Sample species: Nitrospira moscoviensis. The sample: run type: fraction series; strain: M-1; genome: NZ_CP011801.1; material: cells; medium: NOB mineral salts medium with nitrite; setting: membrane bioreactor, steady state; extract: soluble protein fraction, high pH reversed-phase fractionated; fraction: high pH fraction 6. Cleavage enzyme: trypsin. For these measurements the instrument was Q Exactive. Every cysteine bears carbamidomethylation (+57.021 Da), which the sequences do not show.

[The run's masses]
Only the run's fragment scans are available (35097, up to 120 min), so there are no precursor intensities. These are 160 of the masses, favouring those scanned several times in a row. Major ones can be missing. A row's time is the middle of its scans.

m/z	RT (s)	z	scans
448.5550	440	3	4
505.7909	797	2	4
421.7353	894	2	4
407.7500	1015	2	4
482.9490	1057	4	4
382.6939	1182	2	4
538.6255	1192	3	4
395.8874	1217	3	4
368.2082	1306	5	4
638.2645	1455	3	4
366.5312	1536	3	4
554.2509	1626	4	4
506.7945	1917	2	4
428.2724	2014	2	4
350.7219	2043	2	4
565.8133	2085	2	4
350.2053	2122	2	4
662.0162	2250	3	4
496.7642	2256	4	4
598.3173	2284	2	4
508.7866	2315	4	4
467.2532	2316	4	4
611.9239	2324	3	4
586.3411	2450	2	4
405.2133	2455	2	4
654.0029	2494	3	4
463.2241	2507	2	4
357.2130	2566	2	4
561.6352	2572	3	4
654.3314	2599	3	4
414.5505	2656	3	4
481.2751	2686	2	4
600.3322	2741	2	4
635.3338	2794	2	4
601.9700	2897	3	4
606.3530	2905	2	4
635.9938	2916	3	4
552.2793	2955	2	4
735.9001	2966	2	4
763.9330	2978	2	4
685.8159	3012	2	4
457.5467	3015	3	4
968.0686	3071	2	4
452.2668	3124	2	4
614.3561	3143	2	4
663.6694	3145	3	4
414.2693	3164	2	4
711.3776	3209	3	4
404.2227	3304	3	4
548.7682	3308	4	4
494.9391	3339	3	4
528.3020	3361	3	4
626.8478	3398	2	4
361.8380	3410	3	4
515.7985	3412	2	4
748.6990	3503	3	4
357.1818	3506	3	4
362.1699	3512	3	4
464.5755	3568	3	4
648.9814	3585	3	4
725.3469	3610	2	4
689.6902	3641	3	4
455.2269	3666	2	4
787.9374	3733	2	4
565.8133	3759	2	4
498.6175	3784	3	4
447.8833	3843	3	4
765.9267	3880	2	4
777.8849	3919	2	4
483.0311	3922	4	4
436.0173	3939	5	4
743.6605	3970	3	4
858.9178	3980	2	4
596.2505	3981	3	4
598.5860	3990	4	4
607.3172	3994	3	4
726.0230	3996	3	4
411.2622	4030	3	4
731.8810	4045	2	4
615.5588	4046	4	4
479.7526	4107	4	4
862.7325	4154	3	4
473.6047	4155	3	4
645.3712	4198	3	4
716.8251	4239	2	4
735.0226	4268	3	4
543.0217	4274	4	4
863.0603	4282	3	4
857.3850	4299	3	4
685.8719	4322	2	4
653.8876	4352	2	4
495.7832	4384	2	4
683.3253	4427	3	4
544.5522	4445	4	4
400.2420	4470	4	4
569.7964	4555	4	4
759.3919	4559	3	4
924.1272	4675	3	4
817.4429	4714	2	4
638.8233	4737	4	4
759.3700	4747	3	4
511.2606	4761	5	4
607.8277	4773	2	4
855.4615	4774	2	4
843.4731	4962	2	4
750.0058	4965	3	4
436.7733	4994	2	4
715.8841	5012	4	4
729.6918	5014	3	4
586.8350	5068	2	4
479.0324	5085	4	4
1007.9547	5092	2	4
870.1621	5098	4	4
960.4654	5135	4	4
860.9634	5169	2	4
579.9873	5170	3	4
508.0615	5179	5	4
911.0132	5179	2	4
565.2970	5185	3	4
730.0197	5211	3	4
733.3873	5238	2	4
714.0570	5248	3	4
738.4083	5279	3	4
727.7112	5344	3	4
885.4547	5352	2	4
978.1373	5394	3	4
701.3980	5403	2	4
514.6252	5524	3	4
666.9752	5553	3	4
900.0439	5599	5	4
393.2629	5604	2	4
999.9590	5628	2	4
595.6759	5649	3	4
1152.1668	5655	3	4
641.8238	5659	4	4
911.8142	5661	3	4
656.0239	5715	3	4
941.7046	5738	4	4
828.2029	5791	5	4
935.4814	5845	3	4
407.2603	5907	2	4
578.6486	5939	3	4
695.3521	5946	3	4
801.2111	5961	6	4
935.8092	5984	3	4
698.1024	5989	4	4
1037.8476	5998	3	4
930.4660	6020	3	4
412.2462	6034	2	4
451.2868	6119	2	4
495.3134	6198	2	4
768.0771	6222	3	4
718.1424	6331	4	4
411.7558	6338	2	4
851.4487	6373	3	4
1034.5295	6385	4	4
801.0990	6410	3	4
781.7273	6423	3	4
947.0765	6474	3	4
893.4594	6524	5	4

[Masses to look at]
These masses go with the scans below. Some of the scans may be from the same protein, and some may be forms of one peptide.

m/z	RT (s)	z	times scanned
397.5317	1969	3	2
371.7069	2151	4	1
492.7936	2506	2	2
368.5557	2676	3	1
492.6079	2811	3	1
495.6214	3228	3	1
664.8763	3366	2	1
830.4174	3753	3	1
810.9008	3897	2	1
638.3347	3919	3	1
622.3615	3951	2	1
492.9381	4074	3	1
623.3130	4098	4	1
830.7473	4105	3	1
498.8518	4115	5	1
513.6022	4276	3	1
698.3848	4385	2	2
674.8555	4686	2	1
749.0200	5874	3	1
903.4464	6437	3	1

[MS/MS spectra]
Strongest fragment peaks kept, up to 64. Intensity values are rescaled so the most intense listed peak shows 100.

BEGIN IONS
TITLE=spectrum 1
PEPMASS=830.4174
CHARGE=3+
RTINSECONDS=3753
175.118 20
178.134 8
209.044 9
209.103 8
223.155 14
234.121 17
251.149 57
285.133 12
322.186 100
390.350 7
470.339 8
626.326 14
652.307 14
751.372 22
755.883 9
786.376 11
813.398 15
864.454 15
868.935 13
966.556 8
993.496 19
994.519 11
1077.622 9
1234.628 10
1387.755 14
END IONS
Possible sequences:
1. LHANGTLHSLDVTHELVGSADFR	very likely, 90%
Protein: DNA gyrase subunit B (gyrB, A0A0K2G792)
Peaks accounted for: 175.118 (y1), 652.307 (y6), 751.372 (y7), 864.454 (y8), 993.496 (y9), 251.149 (b2), 322.186 (b3), 813.398 (b15++), 223.155 (a2), 209.103 (internal HA)

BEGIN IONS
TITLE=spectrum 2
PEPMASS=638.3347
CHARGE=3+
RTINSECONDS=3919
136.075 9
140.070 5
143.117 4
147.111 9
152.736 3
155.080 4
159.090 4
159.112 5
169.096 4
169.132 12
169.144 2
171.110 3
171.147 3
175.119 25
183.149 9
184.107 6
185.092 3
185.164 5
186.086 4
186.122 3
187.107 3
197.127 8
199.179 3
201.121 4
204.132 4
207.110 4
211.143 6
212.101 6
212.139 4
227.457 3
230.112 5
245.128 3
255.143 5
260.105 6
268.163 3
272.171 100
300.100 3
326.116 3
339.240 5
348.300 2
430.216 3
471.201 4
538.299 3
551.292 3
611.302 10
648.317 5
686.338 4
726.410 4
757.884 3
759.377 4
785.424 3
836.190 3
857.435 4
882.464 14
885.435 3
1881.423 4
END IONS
Possible sequences:
1. QTMQFGPLKPVGLEDPR	very likely, 90%
Protein: Methylenetetrahydrofolate--tRNA-(uracil-5-)-methyltransferase TrmFO (trmFO, A0A0K2G6Q1)
Peaks accounted for: 175.119 (y1), 272.171 (y2), 686.338 (y6), 785.424 (y7), 882.464 (y8), 230.112 (b2), 255.143 (y2-NH3), 212.101 (b2-H2O), 471.201 (b4-H2O), 885.435 (b8-H2O), 143.117 (internal GL-CO), 155.080 (internal GP), 169.132 (internal PV-CO), 171.110 (internal GL), 183.149 (internal PL-CO), 197.127 (internal PV), 211.143 (internal PL), 260.105 (internal MQ), 268.163 (internal GPL), 339.240 (internal PLK), 611.302 (internal PVGLED)

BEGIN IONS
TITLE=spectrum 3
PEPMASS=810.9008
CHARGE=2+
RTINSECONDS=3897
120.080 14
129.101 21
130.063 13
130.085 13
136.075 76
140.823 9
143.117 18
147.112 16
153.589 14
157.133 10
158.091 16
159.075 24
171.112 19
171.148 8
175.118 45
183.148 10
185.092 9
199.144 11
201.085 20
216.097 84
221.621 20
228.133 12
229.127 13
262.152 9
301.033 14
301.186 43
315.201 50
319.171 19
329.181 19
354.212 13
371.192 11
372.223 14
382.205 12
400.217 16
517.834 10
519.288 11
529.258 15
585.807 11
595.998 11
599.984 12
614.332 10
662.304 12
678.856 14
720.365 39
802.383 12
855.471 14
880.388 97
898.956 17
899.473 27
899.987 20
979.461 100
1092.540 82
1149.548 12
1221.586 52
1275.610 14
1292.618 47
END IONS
Possible sequences:
1. TGGLAELVCSNSLGSR	near certain, 99%
Protein: Methylenetetrahydrofolate--tRNA-(uracil-5-)-methyltransferase TrmFO (trmFO, A0A0K2G6Q1)
Peaks accounted for: 175.118 (y1), 262.152 (y2), 319.171 (y3), 519.288 (y5), 720.365 (y7), 880.388 (y8), 979.461 (y9), 1092.540 (y10), 1221.586 (y11), 1292.618 (y12), 159.075 (b2), 216.097 (b3), 329.181 (b4), 400.217 (b5), 529.258 (b6), 158.091 (y1-NH3), 1275.610 (y12-NH3), 382.205 (b5-H2O), 301.186 (a4), 372.223 (a5), 802.383 (prec-NH3++), 143.117 (internal GL-CO), 171.112 (internal GL), 201.085 (internal AE), 228.133 (internal GGL), 371.192 (internal GLAE)

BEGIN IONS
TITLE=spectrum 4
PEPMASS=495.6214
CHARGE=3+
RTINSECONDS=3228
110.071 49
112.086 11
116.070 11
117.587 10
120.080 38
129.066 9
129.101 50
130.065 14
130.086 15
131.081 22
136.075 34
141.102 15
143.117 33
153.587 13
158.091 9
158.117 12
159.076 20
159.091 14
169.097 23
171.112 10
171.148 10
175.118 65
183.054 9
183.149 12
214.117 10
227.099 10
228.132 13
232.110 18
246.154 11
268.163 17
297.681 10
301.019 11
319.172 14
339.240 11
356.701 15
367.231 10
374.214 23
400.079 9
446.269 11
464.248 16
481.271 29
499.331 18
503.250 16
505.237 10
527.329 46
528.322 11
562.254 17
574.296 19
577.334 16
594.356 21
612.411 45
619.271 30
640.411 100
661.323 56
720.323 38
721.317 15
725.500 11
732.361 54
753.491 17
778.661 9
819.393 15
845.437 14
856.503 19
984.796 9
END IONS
Possible sequences:
1. RLGSLIIASAEQAR	near certain, 99%
Protein: Methylenetetrahydrofolate--tRNA-(uracil-5-)-methyltransferase TrmFO (trmFO, A0A0K2G6Q1)
Peaks accounted for: 175.118 (y1), 246.154 (y2), 374.214 (y3), 503.250 (y4), 574.296 (y5), 661.323 (y6), 732.361 (y7), 845.437 (y8), 527.329 (b5), 640.411 (b6), 753.491 (b7), 158.091 (y1-NH3), 499.331 (a5), 725.500 (a7), 112.086 (immonium R-NH3)

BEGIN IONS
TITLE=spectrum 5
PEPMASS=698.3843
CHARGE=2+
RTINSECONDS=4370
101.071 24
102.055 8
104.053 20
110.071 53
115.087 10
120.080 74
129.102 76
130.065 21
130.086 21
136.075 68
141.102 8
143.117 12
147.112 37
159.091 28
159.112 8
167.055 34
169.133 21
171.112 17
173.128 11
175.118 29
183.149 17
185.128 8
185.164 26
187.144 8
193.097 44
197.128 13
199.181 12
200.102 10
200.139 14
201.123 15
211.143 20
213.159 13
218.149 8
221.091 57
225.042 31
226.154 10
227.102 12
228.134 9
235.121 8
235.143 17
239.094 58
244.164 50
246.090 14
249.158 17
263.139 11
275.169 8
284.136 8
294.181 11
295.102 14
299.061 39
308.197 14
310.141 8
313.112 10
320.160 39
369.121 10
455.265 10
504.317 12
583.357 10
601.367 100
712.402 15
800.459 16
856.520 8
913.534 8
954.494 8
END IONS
Possible sequences:
1. GYVYIAQPPLFK	near certain, 99%
Protein: DNA gyrase subunit B (gyrB, A0A0K2G792)
Peaks accounted for: 147.112 (y1), 294.181 (y2), 504.317 (y4), 601.367 (y5), 800.459 (y7), 913.534 (y8), 221.091 (b2), 320.160 (b3), 129.102 (y1-H2O), 130.086 (y1-NH3), 712.402 (y6-NH3), 193.097 (a2), 308.197 (internal PPL), 455.265 (internal PPLF), 101.071 (immonium Q), 120.080 (immonium F), 136.075 (immonium Y)

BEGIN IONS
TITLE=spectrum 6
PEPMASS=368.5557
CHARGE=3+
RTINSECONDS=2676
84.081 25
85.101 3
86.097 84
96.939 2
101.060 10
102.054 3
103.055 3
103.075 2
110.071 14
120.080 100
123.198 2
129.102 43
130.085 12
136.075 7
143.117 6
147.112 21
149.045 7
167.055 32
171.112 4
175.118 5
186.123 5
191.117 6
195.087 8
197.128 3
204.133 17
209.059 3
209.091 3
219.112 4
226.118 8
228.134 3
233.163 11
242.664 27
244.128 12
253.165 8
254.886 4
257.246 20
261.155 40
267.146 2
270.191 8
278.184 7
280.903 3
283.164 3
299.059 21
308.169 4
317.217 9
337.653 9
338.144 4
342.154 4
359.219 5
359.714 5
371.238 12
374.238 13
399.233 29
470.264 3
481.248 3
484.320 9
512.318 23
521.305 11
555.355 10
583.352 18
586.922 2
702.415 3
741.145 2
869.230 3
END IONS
Possible sequences:
1. LRELAFLNK	near certain, 99%
Protein: DNA gyrase subunit B (gyrB, A0A0K2G792)
Peaks accounted for: 147.112 (y1), 261.155 (y2), 374.238 (y3), 521.305 (y4), 270.191 (b2), 399.233 (b3), 512.318 (b4), 583.352 (b5), 129.102 (y1-H2O), 130.085 (y1-NH3), 244.128 (y2-NH3), 253.165 (b2-NH3), 191.117 (b3-H2O++), 371.238 (a3), 484.320 (a4), 555.355 (a5), 219.112 (internal AF), 228.134 (internal LN), 84.081 (immonium K-NH3), 86.097 (immonium L/I), 102.054 (immonium E), 120.080 (immonium F)

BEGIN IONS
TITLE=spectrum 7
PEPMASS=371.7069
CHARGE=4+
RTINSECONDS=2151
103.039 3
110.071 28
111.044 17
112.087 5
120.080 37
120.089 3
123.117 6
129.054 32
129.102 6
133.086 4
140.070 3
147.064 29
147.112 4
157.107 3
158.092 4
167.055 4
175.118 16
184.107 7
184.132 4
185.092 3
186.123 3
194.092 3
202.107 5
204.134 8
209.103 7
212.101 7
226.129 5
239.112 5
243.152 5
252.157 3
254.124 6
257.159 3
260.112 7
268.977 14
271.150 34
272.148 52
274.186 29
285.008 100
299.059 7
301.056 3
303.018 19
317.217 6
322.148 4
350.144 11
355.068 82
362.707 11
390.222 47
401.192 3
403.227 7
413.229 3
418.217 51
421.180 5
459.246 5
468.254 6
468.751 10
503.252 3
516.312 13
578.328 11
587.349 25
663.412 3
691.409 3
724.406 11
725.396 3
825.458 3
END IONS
Possible sequences:
1. RNFIQTHALEVR	near certain, 99%
Protein: DNA gyrase subunit B (gyrB, A0A0K2G792)
Peaks accounted for: 175.118 (y1), 274.186 (y2), 403.227 (y3), 516.312 (y4), 587.349 (y5), 724.406 (y6), 362.707 (y6++), 825.458 (y7), 413.229 (y7++), 271.150 (b2), 418.217 (b3), 157.107 (y1-H2O), 158.092 (y1-NH3), 257.159 (y2-NH3), 468.254 (y8-H2O++), 468.751 (y8-NH3++), 254.124 (b2-NH3), 401.192 (b3-NH3), 243.152 (a2), 390.222 (a3), 209.103 (internal HA), 239.112 (internal TH), 110.071 (immonium H), 112.087 (immonium R-NH3), 120.080 (immonium F)

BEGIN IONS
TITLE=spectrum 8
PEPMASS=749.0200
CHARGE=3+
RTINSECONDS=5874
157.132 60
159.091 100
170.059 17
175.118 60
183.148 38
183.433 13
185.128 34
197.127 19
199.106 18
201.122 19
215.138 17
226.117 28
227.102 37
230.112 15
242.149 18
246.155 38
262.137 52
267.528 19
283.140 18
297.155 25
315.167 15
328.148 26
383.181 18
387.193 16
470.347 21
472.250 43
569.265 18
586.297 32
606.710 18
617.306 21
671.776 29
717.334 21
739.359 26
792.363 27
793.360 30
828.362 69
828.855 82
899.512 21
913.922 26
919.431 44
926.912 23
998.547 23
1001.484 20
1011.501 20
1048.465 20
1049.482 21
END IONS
Possible sequences:
1. GLGEMNPAQLWETTMNPEAR	very likely, 90%
Protein: DNA gyrase subunit B (gyrB, A0A0K2G792)
Peaks accounted for: 175.118 (y1), 246.155 (y2), 472.250 (y4), 586.297 (y5), 717.334 (y6), 919.431 (y8), 1048.465 (y9), 1011.501 (b10), 569.265 (y5-NH3), 283.140 (internal NPA), 297.155 (internal PAQ), 159.091 (immonium W)

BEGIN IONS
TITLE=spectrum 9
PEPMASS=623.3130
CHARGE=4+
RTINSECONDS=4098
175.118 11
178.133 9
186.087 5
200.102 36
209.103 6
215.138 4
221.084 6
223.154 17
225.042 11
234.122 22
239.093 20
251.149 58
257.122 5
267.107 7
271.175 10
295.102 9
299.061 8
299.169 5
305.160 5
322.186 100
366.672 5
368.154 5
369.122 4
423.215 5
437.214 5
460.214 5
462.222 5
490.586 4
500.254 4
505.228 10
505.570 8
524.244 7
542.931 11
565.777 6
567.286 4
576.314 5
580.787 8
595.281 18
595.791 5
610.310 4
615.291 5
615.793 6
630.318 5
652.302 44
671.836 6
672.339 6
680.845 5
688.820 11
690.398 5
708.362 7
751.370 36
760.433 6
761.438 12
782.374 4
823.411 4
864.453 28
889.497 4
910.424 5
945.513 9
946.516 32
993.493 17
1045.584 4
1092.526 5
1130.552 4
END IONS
Relative to scan 1, this peptide measures about 0.99 Da heavier. The peaks in common include that scan's b2, b3, y1, y6, y7, y8 and y9.
Possible sequences:
1. LHAN(deam)GTLHSLDVTHELVGSADFR	very likely, 90%
Protein: DNA gyrase subunit B (gyrB, A0A0K2G792)
Peaks accounted for: 175.118 (y1), 652.302 (y6), 751.370 (y7), 864.453 (y8), 993.493 (y9), 1130.552 (y10), 565.777 (y10++), 823.411 (y15++), 251.149 (b2), 322.186 (b3), 437.214 (b4), 595.281 (b6), 708.362 (b7), 423.215 (b8++), 580.787 (b11++), 630.318 (b12++), 680.845 (b13++), 542.931 (b15+++), 305.160 (y2-NH3), 671.836 (b13-H2O++), 223.154 (a2), 567.286 (a6), 209.103 (internal HA), 215.138 (internal TL), 267.107 (internal HE), 368.154 (internal THE), 672.339 (b13-H2O++ isotope)

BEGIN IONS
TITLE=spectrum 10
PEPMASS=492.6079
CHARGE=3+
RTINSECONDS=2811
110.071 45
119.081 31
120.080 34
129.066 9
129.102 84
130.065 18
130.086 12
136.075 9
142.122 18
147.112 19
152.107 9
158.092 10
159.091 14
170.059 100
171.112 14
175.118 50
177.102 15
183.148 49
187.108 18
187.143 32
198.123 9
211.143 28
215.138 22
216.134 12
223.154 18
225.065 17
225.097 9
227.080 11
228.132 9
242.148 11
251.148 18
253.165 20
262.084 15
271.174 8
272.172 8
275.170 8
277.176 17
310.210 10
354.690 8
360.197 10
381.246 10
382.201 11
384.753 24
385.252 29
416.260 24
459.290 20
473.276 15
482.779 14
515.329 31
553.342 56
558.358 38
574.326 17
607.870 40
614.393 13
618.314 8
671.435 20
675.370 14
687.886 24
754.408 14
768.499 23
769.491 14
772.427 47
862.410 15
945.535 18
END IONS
Possible sequences:
1. TCIRPYAVVQLR	near certain, 99%
Protein: Methylenetetrahydrofolate--tRNA-(uracil-5-)-methyltransferase TrmFO (trmFO, A0A0K2G6Q1)
Peaks accounted for: 175.118 (y1), 416.260 (y3), 515.329 (y4), 614.393 (y5), 945.535 (y8), 473.276 (y8++), 607.870 (y10++), 687.886 (y11++), 262.084 (b2), 862.410 (b7), 158.092 (y1-NH3), 271.174 (y2-NH3), 136.075 (immonium Y)

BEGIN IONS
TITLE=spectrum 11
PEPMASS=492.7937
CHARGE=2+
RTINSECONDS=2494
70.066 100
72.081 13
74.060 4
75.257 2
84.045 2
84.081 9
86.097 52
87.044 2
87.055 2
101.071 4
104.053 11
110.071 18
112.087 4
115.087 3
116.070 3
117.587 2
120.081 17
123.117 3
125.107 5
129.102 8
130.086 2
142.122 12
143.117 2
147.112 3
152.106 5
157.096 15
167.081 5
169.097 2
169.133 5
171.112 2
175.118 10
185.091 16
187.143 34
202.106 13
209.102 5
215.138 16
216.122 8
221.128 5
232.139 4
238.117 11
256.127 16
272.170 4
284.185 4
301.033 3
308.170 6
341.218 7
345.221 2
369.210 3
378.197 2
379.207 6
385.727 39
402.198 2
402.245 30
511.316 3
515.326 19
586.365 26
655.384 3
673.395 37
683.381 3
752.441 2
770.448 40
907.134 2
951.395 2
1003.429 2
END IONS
Possible sequences:
1. LTPSAIGLGR	near certain, 99%
Protein: DNA gyrase subunit B (gyrB, A0A0K2G792)
Peaks accounted for: 175.118 (y1), 232.139 (y2), 345.221 (y3), 402.245 (y4), 515.326 (y5), 586.365 (y6), 673.395 (y7), 770.448 (y8), 385.727 (y8++), 215.138 (b2), 655.384 (y7-H2O), 752.441 (y8-H2O), 187.143 (a2), 143.117 (internal IG-CO), 157.096 (internal PS-CO), 167.081 (internal PS-H2O), 171.112 (internal IG), 185.091 (internal PS), 238.117 (internal PSA-H2O), 256.127 (internal PSA), 341.218 (internal IGLG), 369.210 (internal PSAI), 70.066 (immonium P), 74.060 (immonium T), 86.097 (immonium L/I), 112.087 (immonium R-NH3)

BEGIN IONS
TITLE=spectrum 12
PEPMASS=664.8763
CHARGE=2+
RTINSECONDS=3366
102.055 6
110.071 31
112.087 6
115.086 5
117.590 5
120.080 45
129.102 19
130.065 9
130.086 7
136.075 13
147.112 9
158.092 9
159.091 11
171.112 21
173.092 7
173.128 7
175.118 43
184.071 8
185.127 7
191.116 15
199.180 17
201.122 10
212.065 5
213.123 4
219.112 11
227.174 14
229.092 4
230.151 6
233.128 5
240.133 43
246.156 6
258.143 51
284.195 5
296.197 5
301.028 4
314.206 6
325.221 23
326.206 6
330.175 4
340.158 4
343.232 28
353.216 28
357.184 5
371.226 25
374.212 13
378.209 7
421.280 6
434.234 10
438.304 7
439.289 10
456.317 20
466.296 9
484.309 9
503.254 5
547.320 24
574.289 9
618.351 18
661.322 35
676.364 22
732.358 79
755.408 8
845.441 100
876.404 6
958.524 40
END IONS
Against scan 4, this peptide measures about 156.10 Da lighter. Shared peaks include scan 4's y1, y2, y3, y4, y5, y6, y7 and y8. Shifted by that mass: scan 4's b5 to 371.226 (b4 here), b6 to 484.309 (b5 here).
Possible sequences:
1. LGSLIIASAEQAR	near certain, 99%
Protein: Methylenetetrahydrofolate--tRNA-(uracil-5-)-methyltransferase TrmFO (trmFO, A0A0K2G6Q1)
Peaks accounted for: 175.118 (y1), 246.156 (y2), 374.212 (y3), 503.254 (y4), 574.289 (y5), 661.322 (y6), 732.358 (y7), 845.441 (y8), 958.524 (y9), 171.112 (b2), 258.143 (b3), 371.226 (b4), 484.309 (b5), 158.092 (y1-NH3), 357.184 (y3-NH3), 240.133 (b3-H2O), 353.216 (b4-H2O), 466.296 (b5-H2O), 230.151 (a3), 343.232 (a4), 456.317 (a5), 173.128 (internal SL-CO), 185.127 (internal IA), 199.180 (internal LI-CO), 201.122 (internal SL), 227.174 (internal LI), 296.197 (internal SLI-H2O), 314.206 (internal SLI), 102.055 (immonium E), 112.087 (immonium R-NH3)

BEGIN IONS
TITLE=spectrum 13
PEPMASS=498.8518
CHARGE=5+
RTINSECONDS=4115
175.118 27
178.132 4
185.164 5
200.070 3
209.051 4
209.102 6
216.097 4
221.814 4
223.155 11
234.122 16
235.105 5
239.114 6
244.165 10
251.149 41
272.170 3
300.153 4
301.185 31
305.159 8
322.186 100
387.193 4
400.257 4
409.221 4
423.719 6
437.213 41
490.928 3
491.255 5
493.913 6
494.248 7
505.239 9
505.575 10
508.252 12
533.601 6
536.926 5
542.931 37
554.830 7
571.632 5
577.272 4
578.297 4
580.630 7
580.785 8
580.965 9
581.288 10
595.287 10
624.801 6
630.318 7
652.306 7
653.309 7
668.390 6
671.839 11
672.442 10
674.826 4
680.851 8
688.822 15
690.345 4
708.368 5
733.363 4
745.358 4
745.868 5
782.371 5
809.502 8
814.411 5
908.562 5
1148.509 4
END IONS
The same neutral mass as scan 9, in a different charge state and at about the same time. The peaks in common include scan 9's b6, b7, b11++, b12++, b13++, b15+++, y1 and y6.
Possible sequences:
1. LHAN(deam)GTLHSLDVTHELVGSADFR	very likely, 95%
Protein: DNA gyrase subunit B (gyrB, A0A0K2G792)
Peaks accounted for: 175.118 (y1), 508.252 (y4), 652.306 (y6), 251.149 (b2), 322.186 (b3), 437.213 (b4), 595.287 (b6), 708.368 (b7), 580.785 (b11++), 630.318 (b12++), 680.851 (b13++), 542.931 (b15+++), 580.630 (b16+++), 305.159 (y2-NH3), 733.363 (y7-H2O), 814.411 (y15-H2O++), 577.272 (b6-H2O), 690.345 (b7-H2O), 671.839 (b13-H2O++), 223.155 (a2), 409.221 (a4), 209.102 (internal HA), 216.097 (internal GSA), 239.114 (internal TH), 580.965 (b16+++ isotope), 581.288 (b11++ isotope)

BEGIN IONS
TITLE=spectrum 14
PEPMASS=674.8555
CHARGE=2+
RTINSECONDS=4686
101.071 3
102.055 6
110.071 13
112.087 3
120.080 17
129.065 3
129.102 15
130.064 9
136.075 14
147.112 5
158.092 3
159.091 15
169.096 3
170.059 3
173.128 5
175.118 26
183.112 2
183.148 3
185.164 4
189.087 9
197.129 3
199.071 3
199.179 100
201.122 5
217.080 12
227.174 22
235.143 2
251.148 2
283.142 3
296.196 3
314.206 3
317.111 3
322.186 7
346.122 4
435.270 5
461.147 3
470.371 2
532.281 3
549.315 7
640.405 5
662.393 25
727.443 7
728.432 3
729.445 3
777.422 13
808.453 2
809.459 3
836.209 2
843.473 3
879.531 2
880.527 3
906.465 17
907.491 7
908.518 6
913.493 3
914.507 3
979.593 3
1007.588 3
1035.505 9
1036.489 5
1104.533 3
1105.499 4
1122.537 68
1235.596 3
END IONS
Possible sequences:
1. LISEEDLNLFR	near certain, 99%
Protein: AMP nucleosidase (NITMOv2_4287, A0A0K2GIH1)
Peaks accounted for: 175.118 (y1), 322.186 (y2), 435.270 (y3), 549.315 (y4), 662.393 (y5), 777.422 (y6), 906.465 (y7), 1035.505 (y8), 1122.537 (y9), 227.174 (b2), 314.206 (b3), 158.092 (y1-NH3), 532.281 (y4-NH3), 1104.533 (y9-H2O), 296.196 (b3-H2O), 199.179 (a2), 173.128 (internal IS-CO), 183.112 (internal IS-H2O), 189.087 (internal SE-CO), 199.071 (internal SE-H2O), 201.122 (internal IS), 217.080 (internal SE), 346.122 (internal SEE), 461.147 (internal SEED), 102.055 (immonium E), 112.087 (immonium R-NH3), 120.080 (immonium F)

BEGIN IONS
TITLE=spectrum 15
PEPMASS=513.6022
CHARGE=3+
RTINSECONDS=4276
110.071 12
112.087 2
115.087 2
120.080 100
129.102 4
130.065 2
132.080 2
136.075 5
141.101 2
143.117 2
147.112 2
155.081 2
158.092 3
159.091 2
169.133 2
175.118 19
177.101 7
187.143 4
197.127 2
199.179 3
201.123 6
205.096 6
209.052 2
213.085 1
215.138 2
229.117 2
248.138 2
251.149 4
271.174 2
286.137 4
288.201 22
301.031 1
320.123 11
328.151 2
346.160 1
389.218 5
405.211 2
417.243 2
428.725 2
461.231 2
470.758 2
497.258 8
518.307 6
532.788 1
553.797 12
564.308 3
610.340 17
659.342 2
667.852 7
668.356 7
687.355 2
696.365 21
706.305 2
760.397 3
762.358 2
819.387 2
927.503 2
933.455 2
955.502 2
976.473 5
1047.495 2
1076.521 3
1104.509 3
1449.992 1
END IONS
Possible sequences:
1. FGDLLSEGRFELR	near certain, 99%
Protein: AMP nucleosidase (NITMOv2_4287, A0A0K2GIH1)
Peaks accounted for: 175.118 (y1), 288.201 (y2), 417.243 (y3), 564.308 (y4), 389.218 (y6++), 497.258 (y8++), 553.797 (y9++), 610.340 (y10++), 667.852 (y11++), 696.365 (y12++), 205.096 (b2), 320.123 (b3), 762.358 (b7), 819.387 (b8), 158.092 (y1-NH3), 271.174 (y2-NH3), 760.397 (y6-NH3), 976.473 (y8-NH3), 659.342 (y11-NH3++), 687.355 (y12-H2O++), 177.101 (a2), 201.123 (internal LS), 229.117 (internal DL), 286.137 (internal GDL), 112.087 (immonium R-NH3), 120.080 (immonium F), 668.356 (y11++ isotope)

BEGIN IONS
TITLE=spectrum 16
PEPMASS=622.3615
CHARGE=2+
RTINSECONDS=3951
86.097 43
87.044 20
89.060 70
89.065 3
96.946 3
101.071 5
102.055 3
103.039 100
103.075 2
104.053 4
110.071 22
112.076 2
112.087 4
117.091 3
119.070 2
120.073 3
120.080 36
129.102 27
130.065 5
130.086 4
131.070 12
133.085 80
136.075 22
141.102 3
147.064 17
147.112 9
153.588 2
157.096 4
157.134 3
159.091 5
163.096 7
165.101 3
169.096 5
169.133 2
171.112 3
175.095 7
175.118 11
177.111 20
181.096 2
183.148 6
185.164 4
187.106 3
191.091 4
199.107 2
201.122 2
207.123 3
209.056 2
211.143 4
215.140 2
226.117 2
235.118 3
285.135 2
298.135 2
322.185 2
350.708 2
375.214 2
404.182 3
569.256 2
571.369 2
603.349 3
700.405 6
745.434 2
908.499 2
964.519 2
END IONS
Possible sequences: unidentified

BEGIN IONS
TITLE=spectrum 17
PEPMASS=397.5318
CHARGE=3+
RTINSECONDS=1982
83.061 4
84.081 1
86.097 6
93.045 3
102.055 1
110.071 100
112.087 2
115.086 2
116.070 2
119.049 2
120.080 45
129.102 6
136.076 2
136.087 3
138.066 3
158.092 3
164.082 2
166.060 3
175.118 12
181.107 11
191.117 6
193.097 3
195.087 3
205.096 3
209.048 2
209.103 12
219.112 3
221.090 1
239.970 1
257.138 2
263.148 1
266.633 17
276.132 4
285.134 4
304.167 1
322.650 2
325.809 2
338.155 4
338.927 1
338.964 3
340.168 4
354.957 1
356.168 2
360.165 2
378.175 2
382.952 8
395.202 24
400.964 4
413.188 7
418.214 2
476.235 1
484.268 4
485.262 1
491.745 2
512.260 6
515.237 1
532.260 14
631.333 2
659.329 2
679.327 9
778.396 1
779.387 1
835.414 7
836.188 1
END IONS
Possible sequences:
1. HAFGVFHGYR	near certain, 99%
Protein: AMP nucleosidase (NITMOv2_4287, A0A0K2GIH1)
Peaks accounted for: 175.118 (y1), 395.202 (y3), 532.260 (y4), 266.633 (y4++), 679.327 (y5), 340.168 (y5++), 778.396 (y6), 835.414 (y7), 418.214 (y7++), 491.745 (y8++), 209.103 (b2), 356.168 (b3), 413.188 (b4), 512.260 (b5), 659.329 (b6), 158.092 (y1-NH3), 378.175 (y3-NH3), 515.237 (y4-NH3), 338.155 (b3-H2O), 181.107 (a2), 484.268 (a5), 631.333 (a6), 191.117 (internal AF-CO), 193.097 (internal GY-CO), 195.087 (internal HG), 205.096 (internal FG), 219.112 (internal AF), 221.090 (internal GY), 257.138 (internal FH-CO), 276.132 (internal AFG), 285.134 (internal FH), 304.167 (internal FGV), 110.071 (immonium H), 112.087 (immonium R-NH3), 120.080 (immonium F), 136.076 (immonium Y)

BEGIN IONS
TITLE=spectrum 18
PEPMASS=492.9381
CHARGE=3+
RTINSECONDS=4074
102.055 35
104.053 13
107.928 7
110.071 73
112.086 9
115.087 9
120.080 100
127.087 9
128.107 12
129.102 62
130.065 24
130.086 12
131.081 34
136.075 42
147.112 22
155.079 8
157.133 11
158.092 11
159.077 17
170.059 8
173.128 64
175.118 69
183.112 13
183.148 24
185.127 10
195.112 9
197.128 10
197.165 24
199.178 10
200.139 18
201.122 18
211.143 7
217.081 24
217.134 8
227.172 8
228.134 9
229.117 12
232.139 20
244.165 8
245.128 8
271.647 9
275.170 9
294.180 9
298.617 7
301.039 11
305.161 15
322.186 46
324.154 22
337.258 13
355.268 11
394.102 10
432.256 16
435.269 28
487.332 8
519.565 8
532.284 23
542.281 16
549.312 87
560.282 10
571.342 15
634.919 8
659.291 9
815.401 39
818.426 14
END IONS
Against scan 14, this peptide measures about 128.10 Da heavier. The peaks in common include scan 14's y1, y2, y3 and y4. Shifted by that mass: scan 14's b2 to 355.268 (b3 here).
Possible sequences:
1. KLISEEDLNLFR	near certain, 99%
Protein: AMP nucleosidase (NITMOv2_4287, A0A0K2GIH1)
Peaks accounted for: 175.118 (y1), 322.186 (y2), 435.269 (y3), 549.312 (y4), 355.268 (b3), 571.342 (b5), 158.092 (y1-NH3), 305.161 (y2-NH3), 532.284 (y4-NH3), 337.258 (b3-H2O), 102.055 (immonium E), 112.086 (immonium R-NH3), 120.080 (immonium F)

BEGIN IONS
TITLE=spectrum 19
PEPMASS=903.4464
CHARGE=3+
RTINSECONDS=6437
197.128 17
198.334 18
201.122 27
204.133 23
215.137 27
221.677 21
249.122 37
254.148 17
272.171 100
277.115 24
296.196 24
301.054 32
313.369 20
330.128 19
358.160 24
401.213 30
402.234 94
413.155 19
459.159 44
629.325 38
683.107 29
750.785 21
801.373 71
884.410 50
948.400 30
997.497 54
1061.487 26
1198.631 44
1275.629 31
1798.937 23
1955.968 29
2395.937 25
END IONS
Possible sequences:
1. VTLEDLTGVDEIFTILM(ox)GDEVEPR isolated at M+1	very likely, 90%
Protein: DNA gyrase subunit B (gyrB, A0A0K2G792)
Peaks accounted for: 272.171 (y2), 401.213 (y3), 629.325 (y5), 801.373 (y7), 948.400 (y8), 1061.487 (y9), 1275.629 (y11), 201.122 (b2), 884.410 (y8-CH4SO), 997.497 (y9-CH4SO), 296.196 (b3-H2O), 358.160 (internal LED)

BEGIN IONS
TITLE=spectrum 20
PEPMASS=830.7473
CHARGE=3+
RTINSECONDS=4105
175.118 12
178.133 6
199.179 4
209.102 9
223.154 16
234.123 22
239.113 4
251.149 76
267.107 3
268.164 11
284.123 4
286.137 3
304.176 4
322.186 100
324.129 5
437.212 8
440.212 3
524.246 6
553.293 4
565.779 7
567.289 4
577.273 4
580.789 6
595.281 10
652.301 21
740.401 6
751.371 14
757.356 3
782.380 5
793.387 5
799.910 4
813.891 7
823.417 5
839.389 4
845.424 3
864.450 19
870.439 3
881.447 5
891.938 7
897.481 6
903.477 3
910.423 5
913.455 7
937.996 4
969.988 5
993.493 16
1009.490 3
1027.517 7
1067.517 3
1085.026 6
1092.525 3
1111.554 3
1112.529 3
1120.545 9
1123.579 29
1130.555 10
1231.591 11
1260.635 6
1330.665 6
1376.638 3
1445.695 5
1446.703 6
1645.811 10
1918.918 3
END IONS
Same neutral mass as scan 13, at another charge and at about the same time. Shared peaks include that scan's b2, b3, b4, b6, b11++, y1 and y6.
Possible sequences:
1. LHAN(deam)GTLHSLDVTHELVGSADFR	near certain, 98%
Protein: DNA gyrase subunit B (gyrB, A0A0K2G792)
Peaks accounted for: 175.118 (y1), 652.301 (y6), 751.371 (y7), 864.450 (y8), 993.493 (y9), 1130.555 (y10), 565.779 (y10++), 1231.591 (y11), 1330.665 (y12), 1445.695 (y13), 1645.811 (y15), 823.417 (y15++), 891.938 (y16++), 1120.545 (y21++), 251.149 (b2), 322.186 (b3), 437.212 (b4), 595.281 (b6), 845.424 (b8), 580.789 (b11++), 813.891 (b15++), 870.439 (b16++), 1027.517 (b20++), 1085.026 (b21++), 304.176 (b3-H2O), 577.273 (b6-H2O), 223.154 (a2), 567.289 (a6), 209.102 (internal HA), 239.113 (internal TH), 267.107 (internal HE), 324.129 (internal HAN(deam)), 1446.703 (y13 isotope)

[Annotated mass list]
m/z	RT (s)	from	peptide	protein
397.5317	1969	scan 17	HAFGVFHGYR	AMP nucleosidase (A0A0K2GIH1)
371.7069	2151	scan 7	RNFIQTHALEVR	gyrB
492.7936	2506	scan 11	LTPSAIGLGR	gyrB
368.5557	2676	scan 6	LRELAFLNK	gyrB
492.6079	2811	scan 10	TCIRPYAVVQLR	trmFO
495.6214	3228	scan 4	RLGSLIIASAEQAR	trmFO
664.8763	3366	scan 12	LGSLIIASAEQAR	trmFO
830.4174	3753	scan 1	LHANGTLHSLDVTHELVGSADFR	gyrB
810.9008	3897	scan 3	TGGLAELVCSNSLGSR	trmFO
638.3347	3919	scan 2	QTMQFGPLKPVGLEDPR	trmFO
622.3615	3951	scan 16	unlabelled	-
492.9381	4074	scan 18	KLISEEDLNLFR	AMP nucleosidase (A0A0K2GIH1)
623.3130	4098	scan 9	LHAN(deam)GTLHSLDVTHELVGSADFR	gyrB
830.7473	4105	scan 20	LHAN(deam)GTLHSLDVTHELVGSADFR	gyrB
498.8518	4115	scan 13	LHAN(deam)GTLHSLDVTHELVGSADFR	gyrB
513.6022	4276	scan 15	FGDLLSEGRFELR	AMP nucleosidase (A0A0K2GIH1)
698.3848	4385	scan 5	GYVYIAQPPLFK	gyrB
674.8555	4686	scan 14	LISEEDLNLFR	AMP nucleosidase (A0A0K2GIH1)
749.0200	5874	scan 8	GLGEMNPAQLWETTMNPEAR	gyrB
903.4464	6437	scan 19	VTLEDLTGVDEIFTILM(ox)GDEVEPR isolated at M+1	gyrB

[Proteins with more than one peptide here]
- Scans 1, 5, 6, 7, 8, 9, 11, 13, 19 and 20: 7 peptides of DNA gyrase subunit B (gyrB, A0A0K2G792). These scans cover residues 199-207, 543-554, 684-706, 711-720, 759-778 and 783-818 of its 822 residues.
- Scans 2, 3, 4, 10 and 12: 5 peptides of Methylenetetrahydrofolate--tRNA-(uracil-5-)-methyltransferase TrmFO (trmFO, A0A0K2G6Q1). These scans cover residues 44-59, 74-87 and 238-266 of its 438 residues.
- Scans 14, 15, 17 and 18: 4 peptides of AMP nucleosidase (NITMOv2_4287, A0A0K2GIH1). These scans cover residues 73-82, 239-250 and 299-311 of its 351 residues.